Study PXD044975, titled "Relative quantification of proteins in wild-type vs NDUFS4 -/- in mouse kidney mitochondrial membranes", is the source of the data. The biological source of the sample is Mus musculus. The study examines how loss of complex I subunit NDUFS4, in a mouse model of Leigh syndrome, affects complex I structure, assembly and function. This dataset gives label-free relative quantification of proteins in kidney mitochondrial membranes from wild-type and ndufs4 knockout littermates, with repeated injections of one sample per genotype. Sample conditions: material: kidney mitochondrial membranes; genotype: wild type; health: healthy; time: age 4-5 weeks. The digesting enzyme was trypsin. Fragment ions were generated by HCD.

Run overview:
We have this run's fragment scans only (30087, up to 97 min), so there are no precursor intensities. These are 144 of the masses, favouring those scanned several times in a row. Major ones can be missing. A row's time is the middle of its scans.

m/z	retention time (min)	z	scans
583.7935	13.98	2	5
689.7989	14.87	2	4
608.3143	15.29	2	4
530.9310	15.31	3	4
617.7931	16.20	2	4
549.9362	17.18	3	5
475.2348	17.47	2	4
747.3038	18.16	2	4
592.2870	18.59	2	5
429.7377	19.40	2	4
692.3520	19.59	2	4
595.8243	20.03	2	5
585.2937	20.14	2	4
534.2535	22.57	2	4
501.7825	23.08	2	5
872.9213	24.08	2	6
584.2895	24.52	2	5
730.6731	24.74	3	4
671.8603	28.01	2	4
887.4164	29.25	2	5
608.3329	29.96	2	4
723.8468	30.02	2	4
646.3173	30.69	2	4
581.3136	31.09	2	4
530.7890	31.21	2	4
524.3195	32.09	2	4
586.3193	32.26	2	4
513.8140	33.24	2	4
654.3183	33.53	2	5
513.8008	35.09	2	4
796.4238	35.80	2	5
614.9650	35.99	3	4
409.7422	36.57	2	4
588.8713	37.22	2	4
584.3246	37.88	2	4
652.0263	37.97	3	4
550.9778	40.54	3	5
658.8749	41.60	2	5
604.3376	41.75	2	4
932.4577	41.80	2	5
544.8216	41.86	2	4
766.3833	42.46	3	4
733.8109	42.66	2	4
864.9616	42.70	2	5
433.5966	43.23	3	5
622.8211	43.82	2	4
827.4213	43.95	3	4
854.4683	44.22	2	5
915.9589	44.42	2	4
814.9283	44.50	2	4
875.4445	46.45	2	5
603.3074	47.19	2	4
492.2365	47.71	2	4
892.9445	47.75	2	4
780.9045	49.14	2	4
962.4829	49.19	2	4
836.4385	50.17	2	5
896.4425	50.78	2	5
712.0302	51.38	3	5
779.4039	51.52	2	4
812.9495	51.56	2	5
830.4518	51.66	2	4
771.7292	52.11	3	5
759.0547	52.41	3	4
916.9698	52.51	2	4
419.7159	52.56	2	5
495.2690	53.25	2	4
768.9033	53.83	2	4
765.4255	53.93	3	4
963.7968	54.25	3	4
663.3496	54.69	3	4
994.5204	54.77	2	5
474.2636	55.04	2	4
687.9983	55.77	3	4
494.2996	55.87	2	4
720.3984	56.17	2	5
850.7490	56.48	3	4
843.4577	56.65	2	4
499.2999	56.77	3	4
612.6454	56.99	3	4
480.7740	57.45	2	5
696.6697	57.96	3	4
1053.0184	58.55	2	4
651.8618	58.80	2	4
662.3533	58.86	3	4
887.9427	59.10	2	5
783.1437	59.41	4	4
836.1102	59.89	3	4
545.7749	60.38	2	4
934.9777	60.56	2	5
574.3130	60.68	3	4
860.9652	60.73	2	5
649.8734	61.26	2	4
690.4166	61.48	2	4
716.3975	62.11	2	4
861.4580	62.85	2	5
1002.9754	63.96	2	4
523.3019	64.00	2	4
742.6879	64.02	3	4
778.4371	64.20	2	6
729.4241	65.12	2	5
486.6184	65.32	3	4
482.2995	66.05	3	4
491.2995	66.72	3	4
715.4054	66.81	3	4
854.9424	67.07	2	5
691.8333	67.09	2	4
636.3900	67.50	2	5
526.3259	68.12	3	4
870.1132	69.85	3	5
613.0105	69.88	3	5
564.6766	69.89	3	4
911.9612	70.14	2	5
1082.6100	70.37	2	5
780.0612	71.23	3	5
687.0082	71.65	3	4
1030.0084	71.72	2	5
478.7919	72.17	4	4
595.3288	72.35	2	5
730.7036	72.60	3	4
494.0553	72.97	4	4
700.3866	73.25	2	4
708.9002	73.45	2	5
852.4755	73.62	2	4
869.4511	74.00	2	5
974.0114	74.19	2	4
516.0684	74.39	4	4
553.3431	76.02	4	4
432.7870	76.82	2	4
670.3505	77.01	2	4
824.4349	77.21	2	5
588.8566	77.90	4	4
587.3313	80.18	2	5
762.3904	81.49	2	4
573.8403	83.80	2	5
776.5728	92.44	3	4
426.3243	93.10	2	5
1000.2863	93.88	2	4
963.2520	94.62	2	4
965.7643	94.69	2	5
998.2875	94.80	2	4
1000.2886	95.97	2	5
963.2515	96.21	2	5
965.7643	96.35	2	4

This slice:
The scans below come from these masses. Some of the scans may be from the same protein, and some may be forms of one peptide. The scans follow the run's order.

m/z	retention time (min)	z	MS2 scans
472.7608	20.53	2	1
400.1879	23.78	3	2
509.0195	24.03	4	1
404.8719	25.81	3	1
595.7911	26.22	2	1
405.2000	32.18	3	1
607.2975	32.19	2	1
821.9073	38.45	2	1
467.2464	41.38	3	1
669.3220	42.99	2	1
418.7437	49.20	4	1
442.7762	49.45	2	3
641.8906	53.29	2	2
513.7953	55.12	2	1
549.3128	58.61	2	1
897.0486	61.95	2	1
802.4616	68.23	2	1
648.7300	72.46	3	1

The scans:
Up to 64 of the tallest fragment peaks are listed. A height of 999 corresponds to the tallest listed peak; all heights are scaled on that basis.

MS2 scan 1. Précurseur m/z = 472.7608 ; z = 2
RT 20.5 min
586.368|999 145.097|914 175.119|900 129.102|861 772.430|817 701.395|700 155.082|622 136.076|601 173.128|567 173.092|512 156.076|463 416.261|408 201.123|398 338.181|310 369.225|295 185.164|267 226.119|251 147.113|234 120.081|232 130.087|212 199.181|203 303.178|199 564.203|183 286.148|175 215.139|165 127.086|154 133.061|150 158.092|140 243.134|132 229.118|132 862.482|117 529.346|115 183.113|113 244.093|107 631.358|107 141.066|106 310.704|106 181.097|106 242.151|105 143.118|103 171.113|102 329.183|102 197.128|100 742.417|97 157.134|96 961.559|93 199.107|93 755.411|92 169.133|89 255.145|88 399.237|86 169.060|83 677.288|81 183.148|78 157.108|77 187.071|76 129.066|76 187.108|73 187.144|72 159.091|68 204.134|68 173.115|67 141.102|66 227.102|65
Fragment annotation: {"175.119": "y1 +R", "303.178": "y2 +Q", "416.261": "y3 +I", "529.346": "y4 +L", "586.368": "y5 +G", "701.395": "y6 +D", "772.430": "y7 +A", "173.092": "b2 +AT", "157.108": "y1-18", "158.092": "y1-17", "286.148": "y2-17", "399.237": "y3-17", "755.411": "y7-17", "155.082": "b2-18", "226.119": "b3-18", "145.097": "a2", "143.118": "internal GL-28", "171.113": "internal GL", "187.071": "internal AD", "242.151": "internal IQ", "244.093": "internal ADG"}
Possible identities: {"ATADGLIQR": "confident"}
Protein: Neutral alpha-glucosidase AB (Ganab, Q8BHN3)

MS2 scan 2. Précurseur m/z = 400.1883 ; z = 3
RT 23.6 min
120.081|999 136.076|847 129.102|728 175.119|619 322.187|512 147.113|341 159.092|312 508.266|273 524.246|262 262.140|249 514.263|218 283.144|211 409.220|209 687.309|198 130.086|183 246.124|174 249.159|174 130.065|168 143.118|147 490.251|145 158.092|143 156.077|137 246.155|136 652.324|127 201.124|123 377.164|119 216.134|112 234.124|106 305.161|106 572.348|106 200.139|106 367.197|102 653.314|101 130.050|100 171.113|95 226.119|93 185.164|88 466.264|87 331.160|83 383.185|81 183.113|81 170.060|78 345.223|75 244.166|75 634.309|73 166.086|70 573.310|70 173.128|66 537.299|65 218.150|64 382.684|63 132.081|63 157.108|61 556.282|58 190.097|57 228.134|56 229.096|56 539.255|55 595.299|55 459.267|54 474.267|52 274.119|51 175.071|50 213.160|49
Fragment annotation: {"175.119": "y1 +R", "322.187": "y2 +F", "508.266": "y3 +W", "595.299": "y4 +S", "652.324": "y5 +G", "216.134": "b2 +SK", "331.160": "b3 +D", "166.086": "b3(2+)", "274.119": "b5(2+) +SE", "157.108": "y1-18", "158.092": "y1-17", "305.161": "y2-17", "246.124": "y3-17(2+)", "634.309": "y5-18", "120.081": "Imm-F", "159.092": "Imm-W"}
Possible identities: {"SKDSEGSWFR": "confident"}
Protein: Protein NipSnap homolog 1 (Nipsnap1, O55125)

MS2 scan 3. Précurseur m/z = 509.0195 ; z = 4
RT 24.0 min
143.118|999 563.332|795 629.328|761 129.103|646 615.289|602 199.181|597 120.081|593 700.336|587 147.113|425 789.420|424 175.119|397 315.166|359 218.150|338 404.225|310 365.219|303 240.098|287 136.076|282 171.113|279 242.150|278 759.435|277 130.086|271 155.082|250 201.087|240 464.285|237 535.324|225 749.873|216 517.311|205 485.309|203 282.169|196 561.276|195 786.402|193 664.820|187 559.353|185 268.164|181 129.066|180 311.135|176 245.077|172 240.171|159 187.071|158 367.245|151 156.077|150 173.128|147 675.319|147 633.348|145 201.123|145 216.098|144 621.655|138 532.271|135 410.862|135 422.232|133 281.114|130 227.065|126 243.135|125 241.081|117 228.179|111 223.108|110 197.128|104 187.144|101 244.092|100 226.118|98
Fragment annotation: {"147.113": "y1 +K", "218.150": "y2 +A", "365.219": "y3 +F", "464.285": "y4 +V", "535.324": "y5 +A", "621.655": "y17(3+)", "171.113": "b2 +AV", "268.164": "b3 +P", "700.336": "b13(2+)", "749.873": "b14(2+) +V", "129.103": "y1-18", "130.086": "y1-17", "201.123": "y2-17", "143.118": "a2", "240.171": "a3", "244.092": "internal GGE", "367.245": "internal PLR", "633.348": "internal PLRHE", "120.081": "Imm-F"}
Possible identities: {"AVPLRHETHGGEDVAVFAK": "probable"}
Protein: Alkaline phosphatase, tissue-nonspecific isozyme (Alpl, P09242)

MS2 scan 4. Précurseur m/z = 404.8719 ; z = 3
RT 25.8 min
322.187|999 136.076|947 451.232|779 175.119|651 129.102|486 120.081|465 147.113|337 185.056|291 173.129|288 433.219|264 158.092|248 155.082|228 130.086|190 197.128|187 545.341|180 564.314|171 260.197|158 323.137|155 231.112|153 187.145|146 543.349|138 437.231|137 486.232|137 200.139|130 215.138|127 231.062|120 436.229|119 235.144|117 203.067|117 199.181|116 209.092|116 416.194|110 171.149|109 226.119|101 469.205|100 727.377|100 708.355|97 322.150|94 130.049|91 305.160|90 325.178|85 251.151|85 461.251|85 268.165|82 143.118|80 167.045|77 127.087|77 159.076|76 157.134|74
Fragment annotation: {"175.119": "y1 +R", "322.187": "y2 +F", "451.232": "y3 +E", "226.119": "y3(2+)", "564.314": "y4 +L", "727.377": "y5 +Y", "486.232": "b4", "158.092": "y1-17", "305.160": "y2-17", "433.219": "y3-18", "469.205": "b4-17", "120.081": "Imm-F", "136.076": "Imm-Y"}
Possible identities: {"NNKEYLEFR": "confident"}
Protein: Protein NipSnap homolog 1 (Nipsnap1, O55125)

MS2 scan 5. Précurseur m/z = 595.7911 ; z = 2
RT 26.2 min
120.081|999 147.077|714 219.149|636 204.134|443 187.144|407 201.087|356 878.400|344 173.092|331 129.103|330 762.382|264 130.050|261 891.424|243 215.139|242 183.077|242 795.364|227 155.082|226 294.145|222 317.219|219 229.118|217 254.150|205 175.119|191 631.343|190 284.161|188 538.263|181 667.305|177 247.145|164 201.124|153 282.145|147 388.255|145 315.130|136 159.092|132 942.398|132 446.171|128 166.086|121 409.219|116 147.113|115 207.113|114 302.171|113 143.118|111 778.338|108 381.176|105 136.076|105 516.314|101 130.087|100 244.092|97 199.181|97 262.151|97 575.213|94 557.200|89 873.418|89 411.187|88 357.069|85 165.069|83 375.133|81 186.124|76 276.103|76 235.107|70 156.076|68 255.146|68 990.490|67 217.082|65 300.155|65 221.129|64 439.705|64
Fragment annotation: {"147.113": "y1 +K", "204.134": "y2 +G", "317.219": "y3 +I", "388.255": "y4 +A", "516.314": "y5 +Q", "631.343": "y6 +D", "762.382": "y7 +M", "891.424": "y8 +E", "990.490": "y9 +V", "201.087": "b2 +EA", "300.155": "b3 +V", "129.103": "y1-18", "130.087": "y1-17", "186.124": "y2-18", "873.418": "y8-18", "183.077": "b2-18", "282.145": "b3-18", "411.187": "b4-18", "173.092": "a2", "315.130": "internal DQA", "375.133": "internal MDQ", "446.171": "internal MDQA"}
Possible identities: {"EAVEMDQAIGK": "confident"}
Protein: Alkaline phosphatase, tissue-nonspecific isozyme (Alpl, P09242)

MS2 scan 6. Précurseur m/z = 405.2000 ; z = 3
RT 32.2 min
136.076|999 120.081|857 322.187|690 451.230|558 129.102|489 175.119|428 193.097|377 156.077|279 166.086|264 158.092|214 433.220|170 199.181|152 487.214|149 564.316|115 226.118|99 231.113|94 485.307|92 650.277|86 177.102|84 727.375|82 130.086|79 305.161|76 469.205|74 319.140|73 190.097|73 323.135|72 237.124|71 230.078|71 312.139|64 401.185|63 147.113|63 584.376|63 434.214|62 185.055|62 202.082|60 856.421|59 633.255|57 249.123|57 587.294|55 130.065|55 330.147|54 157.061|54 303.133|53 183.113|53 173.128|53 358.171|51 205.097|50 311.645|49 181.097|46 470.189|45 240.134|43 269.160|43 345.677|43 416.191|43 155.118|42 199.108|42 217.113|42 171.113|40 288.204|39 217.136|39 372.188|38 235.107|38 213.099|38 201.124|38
Against scan 4, this peptide measures about 0.98 Da heavier. Recurring here: that scan's y1, y2, y3, y3(2+), y4 and y5. Shifted by that mass: that scan's b4 to 487.214.
Fragment annotation: {"175.119": "y1 +R", "322.187": "y2 +F", "451.230": "y3 +E", "226.118": "y3(2+)", "564.316": "y4 +L", "727.375": "y5 +Y", "856.421": "y6 +E", "230.078": "b2 +NN[Deamidated]", "358.171": "b3 +K", "487.214": "b4 +E", "650.277": "b5 +Y", "158.092": "y1-17", "305.161": "y2-17", "433.220": "y3-18", "217.113": "y3-18(2+)", "469.205": "b4-18", "470.189": "b4-17", "235.107": "b4-18(2+)", "633.255": "b5-17", "202.082": "a2", "120.081": "Imm-F", "136.076": "Imm-Y"}
Possible identities: {"NN[Deamidated]KEYLEFR": "likely", "N[Deamidated]NKEYLEFR": "unlikely"}
Protein: Protein NipSnap homolog 1 (Nipsnap1, O55125)

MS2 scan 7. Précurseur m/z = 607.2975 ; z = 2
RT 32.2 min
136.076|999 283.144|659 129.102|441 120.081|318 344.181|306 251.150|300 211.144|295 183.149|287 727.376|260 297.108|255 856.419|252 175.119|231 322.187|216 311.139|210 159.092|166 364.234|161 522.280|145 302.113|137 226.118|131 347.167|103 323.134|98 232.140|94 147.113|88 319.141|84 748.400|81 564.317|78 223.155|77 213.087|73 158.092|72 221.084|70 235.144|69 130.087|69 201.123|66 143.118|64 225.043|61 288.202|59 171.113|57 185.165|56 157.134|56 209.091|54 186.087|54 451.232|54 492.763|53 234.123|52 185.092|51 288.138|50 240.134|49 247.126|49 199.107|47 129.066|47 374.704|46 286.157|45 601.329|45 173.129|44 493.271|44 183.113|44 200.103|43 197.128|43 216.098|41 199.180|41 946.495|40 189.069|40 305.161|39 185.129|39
Compared with scan 4, the neutral mass is about 0.99 Da heavier. Shared peaks include that scan's y1, y2, y3, y4 and y5.
Fragment annotation: {"175.119": "y1 +R", "322.187": "y2 +F", "451.232": "y3 +E", "564.317": "y4 +L", "727.376": "y5 +Y", "856.419": "y6 +E", "492.763": "y7(2+) +K", "158.092": "y1-17", "305.161": "y2-17", "120.081": "Imm-F", "136.076": "Imm-Y"}
Possible identities: {"NN[Deamidated]KEYLEFR": "likely", "N[Deamidated]NKEYLEFR": "unlikely"}
Protein: Protein NipSnap homolog 1 (Nipsnap1, O55125)

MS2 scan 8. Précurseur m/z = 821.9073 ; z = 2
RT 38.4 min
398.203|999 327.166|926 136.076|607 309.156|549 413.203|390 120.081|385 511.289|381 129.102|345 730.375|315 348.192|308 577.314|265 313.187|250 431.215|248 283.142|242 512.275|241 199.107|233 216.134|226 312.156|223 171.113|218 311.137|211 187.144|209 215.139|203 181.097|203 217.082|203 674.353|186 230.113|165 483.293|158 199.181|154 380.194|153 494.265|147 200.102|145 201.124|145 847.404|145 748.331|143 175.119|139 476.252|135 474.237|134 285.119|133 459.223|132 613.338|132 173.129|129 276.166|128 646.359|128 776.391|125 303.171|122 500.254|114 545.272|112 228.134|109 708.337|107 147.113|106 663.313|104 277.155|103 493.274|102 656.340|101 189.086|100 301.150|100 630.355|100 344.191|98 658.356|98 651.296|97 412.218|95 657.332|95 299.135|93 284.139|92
Fragment annotation: {"657.332": "y12(2+)", "217.082": "b2 +DT", "431.215": "b4 +LT", "348.192": "y3-18", "312.156": "b3-18", "413.203": "b4-18", "512.275": "b5-18", "189.086": "a2", "120.081": "Imm-F"}
Possible identities: {"DTLTVVTADHSHVFT": "unlikely"}
Protein: Alkaline phosphatase, tissue-nonspecific isozyme (Alpl, P09242), if the peptide is right

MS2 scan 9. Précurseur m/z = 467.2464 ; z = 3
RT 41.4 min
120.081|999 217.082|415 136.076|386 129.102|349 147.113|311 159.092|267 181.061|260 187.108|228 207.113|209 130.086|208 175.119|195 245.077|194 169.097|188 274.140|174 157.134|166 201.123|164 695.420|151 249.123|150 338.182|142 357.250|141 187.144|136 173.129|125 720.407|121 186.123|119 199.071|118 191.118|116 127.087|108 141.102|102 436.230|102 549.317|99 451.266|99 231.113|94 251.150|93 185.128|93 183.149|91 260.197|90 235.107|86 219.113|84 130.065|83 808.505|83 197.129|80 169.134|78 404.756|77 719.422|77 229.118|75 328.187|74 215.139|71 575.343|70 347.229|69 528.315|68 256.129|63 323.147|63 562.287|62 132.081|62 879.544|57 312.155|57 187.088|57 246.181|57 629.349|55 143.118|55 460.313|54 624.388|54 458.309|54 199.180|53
Fragment annotation: {"147.113": "y1 +K", "260.197": "y2 +I", "187.144": "y3(2+) +L", "624.388": "y5 +NH", "695.420": "y6 +A", "808.505": "y7 +L", "404.756": "y7(2+)", "879.544": "y8 +A", "245.077": "b2 +DE", "129.102": "y1-18", "130.086": "y1-17", "217.082": "a2", "323.147": "internal ANH", "436.230": "internal LANH", "120.081": "Imm-F"}
Possible identities: {"DEEFALANHLIK": "confident"}
Protein: EH domain-containing protein 1 (Ehd1, Q9WVK4) (or a close relative)

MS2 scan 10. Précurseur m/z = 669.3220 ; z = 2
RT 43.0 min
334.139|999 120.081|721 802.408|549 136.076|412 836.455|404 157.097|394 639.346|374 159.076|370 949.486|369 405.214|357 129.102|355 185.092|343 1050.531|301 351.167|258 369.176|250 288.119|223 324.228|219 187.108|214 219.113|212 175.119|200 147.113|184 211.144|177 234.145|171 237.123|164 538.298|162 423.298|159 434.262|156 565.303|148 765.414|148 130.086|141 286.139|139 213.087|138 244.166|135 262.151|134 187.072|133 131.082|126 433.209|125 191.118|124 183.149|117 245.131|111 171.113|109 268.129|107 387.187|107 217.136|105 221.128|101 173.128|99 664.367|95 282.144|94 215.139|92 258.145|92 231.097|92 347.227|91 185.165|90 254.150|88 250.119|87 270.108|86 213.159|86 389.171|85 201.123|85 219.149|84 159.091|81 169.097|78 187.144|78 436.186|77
Fragment annotation: {"175.119": "y1 +R", "262.151": "y2 +S", "538.298": "y4 +YL", "639.346": "y5 +T", "802.408": "y6 +Y", "949.486": "y7 +F", "1050.531": "y8 +T", "159.076": "b2 +TG", "288.119": "b3 +E", "270.108": "b3-18", "131.082": "a2", "120.081": "Imm-F", "136.076": "Imm-Y"}
Possible identities: {"TGETFYTYLSR": "confident"}
Protein: N-acetyltransferase family 8 member 3 (Nat8f3, Q9JIY8) (or a close relative)

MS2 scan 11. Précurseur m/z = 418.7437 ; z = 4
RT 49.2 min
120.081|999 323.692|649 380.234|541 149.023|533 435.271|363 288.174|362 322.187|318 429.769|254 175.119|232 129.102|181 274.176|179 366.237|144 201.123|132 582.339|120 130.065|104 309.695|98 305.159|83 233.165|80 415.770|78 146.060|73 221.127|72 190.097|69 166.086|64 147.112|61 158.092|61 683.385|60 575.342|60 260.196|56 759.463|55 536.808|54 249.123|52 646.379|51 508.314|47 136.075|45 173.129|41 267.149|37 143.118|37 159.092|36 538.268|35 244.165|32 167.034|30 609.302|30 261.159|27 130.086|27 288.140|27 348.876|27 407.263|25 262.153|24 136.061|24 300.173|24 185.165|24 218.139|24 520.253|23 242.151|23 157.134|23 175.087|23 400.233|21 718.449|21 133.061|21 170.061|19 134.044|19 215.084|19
Fragment annotation: {"175.119": "y1 +R", "322.187": "y2 +F", "435.271": "y3 +L", "218.139": "y3(2+)", "582.339": "y4 +F", "683.385": "y5 +T", "575.342": "b5", "288.174": "b5(2+)", "646.379": "b6 +A", "323.692": "b6(2+)", "759.463": "b7 +L", "380.234": "b7(2+)", "429.769": "b8(2+) +V", "158.092": "y1-17", "305.159": "y2-17", "536.808": "b10-18(2+)", "221.127": "internal TF-28", "233.165": "internal FL-28", "249.123": "internal TF", "261.159": "internal FL", "120.081": "Imm-F"}
Possible identities: {"IRAPHALVMTFLFR": "confident"}
Protein: Peroxisomal membrane protein 4 (Pxmp4, Q9JJW0)
Probable co-eluting peptide: FFKDPLTFLK, 3+, precursor 419.24. Ions: y1 147.112, y2 260.196, y3 407.263, y4 508.314, b4 538.268, y6 718.449

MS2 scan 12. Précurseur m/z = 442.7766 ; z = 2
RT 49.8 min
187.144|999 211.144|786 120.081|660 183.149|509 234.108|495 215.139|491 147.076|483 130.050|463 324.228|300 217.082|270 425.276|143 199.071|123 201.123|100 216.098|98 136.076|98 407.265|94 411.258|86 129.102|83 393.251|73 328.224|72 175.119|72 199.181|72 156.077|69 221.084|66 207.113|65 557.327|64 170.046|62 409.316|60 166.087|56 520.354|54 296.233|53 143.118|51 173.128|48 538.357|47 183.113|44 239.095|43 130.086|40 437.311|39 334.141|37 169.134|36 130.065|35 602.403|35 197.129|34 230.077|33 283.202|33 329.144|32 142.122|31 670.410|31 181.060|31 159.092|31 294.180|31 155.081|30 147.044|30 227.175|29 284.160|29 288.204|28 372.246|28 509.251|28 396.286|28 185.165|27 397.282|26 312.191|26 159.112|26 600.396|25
Fragment annotation: {"147.076": "y1 +Q", "234.108": "y2 +S", "557.327": "y5 +PLI", "670.410": "y6 +I", "215.139": "b2 +TI", "328.224": "b3 +I", "425.276": "b4 +P", "538.357": "b5 +L", "130.050": "y1-17", "216.098": "y2-18", "217.082": "y2-17", "197.129": "b2-18", "407.265": "b4-18", "520.354": "b5-18", "187.144": "a2", "397.282": "a4", "173.128": "internal IS-28", "183.113": "internal IS-18", "183.149": "internal IP-28", "199.181": "internal II-28", "201.123": "internal IS", "211.144": "internal IP", "227.175": "internal II", "324.228": "internal IIP", "411.258": "internal PLIS", "437.311": "internal IIPL"}
Possible identities: {"TIIPLISQ": "confident"}
Protein: Malate dehydrogenase, mitochondrial (Mdh2, P08249)

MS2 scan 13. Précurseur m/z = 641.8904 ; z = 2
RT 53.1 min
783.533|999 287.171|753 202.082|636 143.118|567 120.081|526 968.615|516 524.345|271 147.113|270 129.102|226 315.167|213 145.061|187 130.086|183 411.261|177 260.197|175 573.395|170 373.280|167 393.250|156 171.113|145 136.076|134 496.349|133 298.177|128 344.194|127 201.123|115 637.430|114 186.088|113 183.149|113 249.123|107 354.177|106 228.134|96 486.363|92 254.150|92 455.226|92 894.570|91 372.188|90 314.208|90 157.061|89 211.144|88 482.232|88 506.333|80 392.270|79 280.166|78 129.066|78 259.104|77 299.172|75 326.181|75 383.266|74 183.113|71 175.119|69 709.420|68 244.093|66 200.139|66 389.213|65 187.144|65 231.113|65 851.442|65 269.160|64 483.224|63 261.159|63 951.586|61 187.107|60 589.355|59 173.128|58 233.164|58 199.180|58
Fragment annotation: {"147.113": "y1 +K", "260.197": "y2 +L", "373.280": "y3 +L", "486.363": "y4 +L", "573.395": "y5 +S", "783.533": "y7 +PL", "392.270": "y7(2+)", "968.615": "y9 +GQ", "145.061": "b2 +SG", "202.082": "b3 +G", "315.167": "b4 +I", "372.188": "b5 +G", "129.102": "y1-18", "130.086": "y1-17", "383.266": "y7-18(2+)", "894.570": "y8-17", "951.586": "y9-17", "354.177": "b5-18", "482.232": "b6-18", "483.224": "b6-17", "287.171": "a4", "344.194": "a5", "143.118": "internal GI-28", "171.113": "internal GI", "173.128": "internal LS-28", "183.113": "internal LS-18", "183.149": "internal PL-28", "186.088": "internal GQ", "201.123": "internal LS", "211.144": "internal PL", "228.134": "internal GGI", "280.166": "internal PLS-18", "298.177": "internal PLS", "299.172": "internal IGQ", "314.208": "internal LSL", "411.261": "internal PLSL", "524.345": "internal PLSLL", "637.430": "internal PLSLLL"}
Possible identities: {"SGGIGQPLSLLLK": "confident"}
Protein: Malate dehydrogenase, mitochondrial (Mdh2, P08249)

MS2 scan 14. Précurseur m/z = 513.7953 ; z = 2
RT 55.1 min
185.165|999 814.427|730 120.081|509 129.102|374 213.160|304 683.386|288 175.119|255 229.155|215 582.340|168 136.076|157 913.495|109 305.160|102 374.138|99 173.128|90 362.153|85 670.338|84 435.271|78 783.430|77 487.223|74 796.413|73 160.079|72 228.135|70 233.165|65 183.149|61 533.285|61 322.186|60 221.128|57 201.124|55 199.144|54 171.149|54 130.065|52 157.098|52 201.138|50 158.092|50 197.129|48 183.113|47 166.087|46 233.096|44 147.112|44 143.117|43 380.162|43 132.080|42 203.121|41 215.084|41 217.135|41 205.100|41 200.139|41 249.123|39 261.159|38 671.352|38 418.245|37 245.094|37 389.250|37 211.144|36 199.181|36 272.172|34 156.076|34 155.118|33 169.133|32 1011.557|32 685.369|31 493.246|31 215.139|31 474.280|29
Against scan 11, the neutral mass is about 645.37 Da lighter. Shared peaks include that scan's y1, y2, y3, y4 and y5.
Fragment annotation: {"175.119": "y1 +R", "322.186": "y2 +F", "435.271": "y3 +L", "582.340": "y4 +F", "683.386": "y5 +T", "814.427": "y6 +M", "913.495": "y7 +V", "213.160": "b2 +LV", "158.092": "y1-17", "305.160": "y2-17", "418.245": "y3-17", "796.413": "y6-18", "185.165": "a2", "205.100": "internal MT-28", "215.084": "internal MT-18", "221.128": "internal TF-28", "233.096": "internal MT", "233.165": "internal FL-28", "249.123": "internal TF", "261.159": "internal FL", "362.153": "internal MTF-18", "380.162": "internal MTF", "493.246": "internal MTFL", "120.081": "Imm-F"}
Possible identities: {"LVMTFLFR": "confident"}
Protein: Peroxisomal membrane protein 4 (Pxmp4, Q9JJW0)

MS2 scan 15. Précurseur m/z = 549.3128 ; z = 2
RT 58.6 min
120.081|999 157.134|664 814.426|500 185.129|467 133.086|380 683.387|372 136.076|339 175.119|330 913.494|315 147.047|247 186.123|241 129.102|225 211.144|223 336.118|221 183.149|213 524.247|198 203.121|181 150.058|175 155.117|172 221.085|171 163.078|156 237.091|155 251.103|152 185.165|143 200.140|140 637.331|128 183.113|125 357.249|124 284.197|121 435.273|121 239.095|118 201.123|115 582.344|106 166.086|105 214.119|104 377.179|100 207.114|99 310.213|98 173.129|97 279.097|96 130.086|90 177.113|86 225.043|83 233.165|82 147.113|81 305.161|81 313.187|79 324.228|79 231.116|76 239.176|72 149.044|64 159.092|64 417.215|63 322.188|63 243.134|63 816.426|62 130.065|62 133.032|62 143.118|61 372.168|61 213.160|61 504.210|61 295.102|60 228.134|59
Compared with scan 14, this peptide measures about 71.04 Da heavier. The peaks in common include that scan's y1, y2, y3, y4, y5, y6 and y7. Shifted by that mass: that scan's b2 to 284.197 (b3 here).
Fragment annotation: {"175.119": "y1 +R", "322.188": "y2 +F", "435.273": "y3 +L", "582.344": "y4 +F", "683.387": "y5 +T", "814.426": "y6 +M", "913.494": "y7 +V", "185.129": "b2 +AL", "284.197": "b3 +V", "305.161": "y2-17", "157.134": "a2", "120.081": "Imm-F"}
Possible identities: {"ALVMTFLFR": "confident"}
Protein: Peroxisomal membrane protein 4 (Pxmp4, Q9JJW0)

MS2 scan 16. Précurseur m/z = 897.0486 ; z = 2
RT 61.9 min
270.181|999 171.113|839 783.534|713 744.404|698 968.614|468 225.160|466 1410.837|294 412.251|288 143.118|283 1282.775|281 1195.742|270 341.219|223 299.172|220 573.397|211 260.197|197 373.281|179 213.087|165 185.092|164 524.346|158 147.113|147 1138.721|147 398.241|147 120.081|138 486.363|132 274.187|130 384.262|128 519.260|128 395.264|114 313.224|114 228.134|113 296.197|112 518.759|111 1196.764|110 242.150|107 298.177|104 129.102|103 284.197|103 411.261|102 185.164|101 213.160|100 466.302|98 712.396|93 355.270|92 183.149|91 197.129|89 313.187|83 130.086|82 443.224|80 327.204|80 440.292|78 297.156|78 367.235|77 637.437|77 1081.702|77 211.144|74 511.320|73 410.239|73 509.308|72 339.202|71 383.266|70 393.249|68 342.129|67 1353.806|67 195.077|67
Against scan 13, the neutral mass is about 510.32 Da heavier. Recurring here: that scan's y1, y2, y3, y4, y5, y7 and y9. Moved by the same mass: that scan's b3 to 712.396 (b9 here).
Fragment annotation: {"147.113": "y1 +K", "260.197": "y2 +L", "373.281": "y3 +L", "486.363": "y4 +L", "573.397": "y5 +S", "783.534": "y7 +PL", "968.614": "y9 +GQ", "1081.702": "y10 +I", "1138.721": "y11 +G", "1195.742": "y12 +G", "1282.775": "y13 +S", "1353.806": "y14 +A", "1410.837": "y15 +G", "171.113": "b2 +VA", "270.181": "b3 +V", "383.266": "b4 +L", "511.320": "b6 +GA", "712.396": "b9 +SGG", "129.102": "y1-18", "130.086": "y1-17", "355.270": "y3-18", "143.118": "a2", "183.149": "internal PL-28", "185.164": "internal VL-28", "211.144": "internal PL", "213.160": "internal VL", "228.134": "internal GGI", "242.150": "internal LGA", "284.197": "internal AVL", "298.177": "internal PLS", "299.172": "internal IGQ", "339.202": "internal QPL", "341.219": "internal AVLG", "411.261": "internal PLSL", "524.346": "internal PLSLL"}
Possible identities: {"VAVLGASGGIGQPLSLLLK": "confident"}
Protein: Malate dehydrogenase, mitochondrial (Mdh2, P08249)

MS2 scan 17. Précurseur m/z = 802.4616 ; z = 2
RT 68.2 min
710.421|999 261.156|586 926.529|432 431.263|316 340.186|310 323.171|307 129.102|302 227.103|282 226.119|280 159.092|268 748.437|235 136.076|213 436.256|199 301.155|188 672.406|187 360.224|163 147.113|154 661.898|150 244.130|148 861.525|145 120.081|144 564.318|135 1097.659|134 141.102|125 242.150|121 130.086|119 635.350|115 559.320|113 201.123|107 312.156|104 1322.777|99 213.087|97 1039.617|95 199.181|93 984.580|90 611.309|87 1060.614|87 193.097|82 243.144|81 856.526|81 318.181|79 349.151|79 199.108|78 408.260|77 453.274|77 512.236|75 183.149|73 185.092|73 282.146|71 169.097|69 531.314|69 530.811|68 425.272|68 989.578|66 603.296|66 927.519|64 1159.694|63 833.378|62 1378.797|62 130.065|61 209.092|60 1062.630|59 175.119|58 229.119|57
Fragment annotation: {"147.113": "y1 +K", "261.156": "y2 +N", "360.224": "y3 +V", "431.263": "y4 +A", "559.320": "y5 +Q", "672.406": "y6 +L", "856.526": "y8 +AL", "984.580": "y9 +Q", "1097.659": "y10 +L", "1322.777": "y12 +PQ", "661.898": "y12(2+)", "710.421": "y13(2+) +P", "185.092": "b2 +[Acetyl]-AA", "282.146": "b3 +P", "129.102": "y1-18", "130.086": "y1-17", "243.144": "y2-18", "244.130": "y2-17", "323.171": "internal PPQ", "436.256": "internal PPQL", "564.318": "internal PPQLQ", "635.350": "internal PPQLQA"}
Possible identities: {"[Acetyl]-AAPPQLQALLQAVNK": "confident"}
Protein: Peroxisomal membrane protein 4 (Pxmp4, Q9JJW0)

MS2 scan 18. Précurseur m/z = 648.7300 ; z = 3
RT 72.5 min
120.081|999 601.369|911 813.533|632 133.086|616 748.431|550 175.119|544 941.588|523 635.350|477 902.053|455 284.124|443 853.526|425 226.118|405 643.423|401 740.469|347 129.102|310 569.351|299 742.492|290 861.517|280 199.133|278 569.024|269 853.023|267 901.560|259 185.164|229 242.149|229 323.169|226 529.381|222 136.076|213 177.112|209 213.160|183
Fragment annotation: {"175.119": "y1 +R", "529.381": "y4 +KLL", "643.423": "y5 +N", "742.492": "y6 +V", "813.533": "y7 +A", "941.588": "y8 +Q", "740.469": "y13(2+)", "853.023": "y15(2+) +PQ", "901.560": "y16(2+) +P", "601.369": "y16(3+)", "323.169": "internal PPQ", "635.350": "internal PPQLQA", "853.526": "y15(2+) M+1"}
Possible identities: {"AAPPQLQALLQAVNKLLR": "confident"}
Protein: Peroxisomal membrane protein 4 (Pxmp4, Q9JJW0)

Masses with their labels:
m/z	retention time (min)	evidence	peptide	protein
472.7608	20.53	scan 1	ATADGLIQR	Ganab
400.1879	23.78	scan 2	SKDSEGSWFR	Nipsnap1
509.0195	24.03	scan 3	AVPLRHETHGGEDVAVFAK	Alpl
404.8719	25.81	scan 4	NNKEYLEFR	Nipsnap1
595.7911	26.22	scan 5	EAVEMDQAIGK	Alpl
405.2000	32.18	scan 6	NN[Deamidated]KEYLEFR (site uncertain)	Nipsnap1
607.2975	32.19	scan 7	NN[Deamidated]KEYLEFR (site uncertain)	Nipsnap1
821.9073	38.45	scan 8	DTLTVVTADHSHVFT (only a guess)	Alpl, if the peptide is right
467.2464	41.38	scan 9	DEEFALANHLIK	Ehd1 (or a close relative)
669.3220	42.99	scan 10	TGETFYTYLSR	Nat8f3 (or a close relative)
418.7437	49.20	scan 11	IRAPHALVMTFLFR	Pxmp4
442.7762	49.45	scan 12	TIIPLISQ	Mdh2
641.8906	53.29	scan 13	SGGIGQPLSLLLK	Mdh2
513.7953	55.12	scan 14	LVMTFLFR	Pxmp4
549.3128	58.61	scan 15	ALVMTFLFR	Pxmp4
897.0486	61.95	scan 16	VAVLGASGGIGQPLSLLLK	Mdh2
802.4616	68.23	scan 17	[Acetyl]-AAPPQLQALLQAVNK	Pxmp4
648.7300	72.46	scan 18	AAPPQLQALLQAVNKLLR	Pxmp4

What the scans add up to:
- Scans 2, 4, 6 and 7: 2 peptides of Protein NipSnap homolog 1 (Nipsnap1, O55125). These scans cover residues 36-45 and 144-152 of its 284 residues.
- Scans 3 and 5: 2 peptides of Alkaline phosphatase, tissue-nonspecific isozyme (Alpl, P09242). These scans cover residues 351-361 and 446-464 of its 524 residues. Scan 8 may belong here too.
- Scans 11, 14, 15, 17 and 18: 5 peptides of Peroxisomal membrane protein 4 (Pxmp4, Q9JJW0). These scans cover residues 2-19 and 43-56 of its 212 residues.
- Scans 12, 13 and 16: 3 peptides of Malate dehydrogenase, mitochondrial (Mdh2, P08249). These scans cover residues 27-45 and 204-211 of its 338 residues.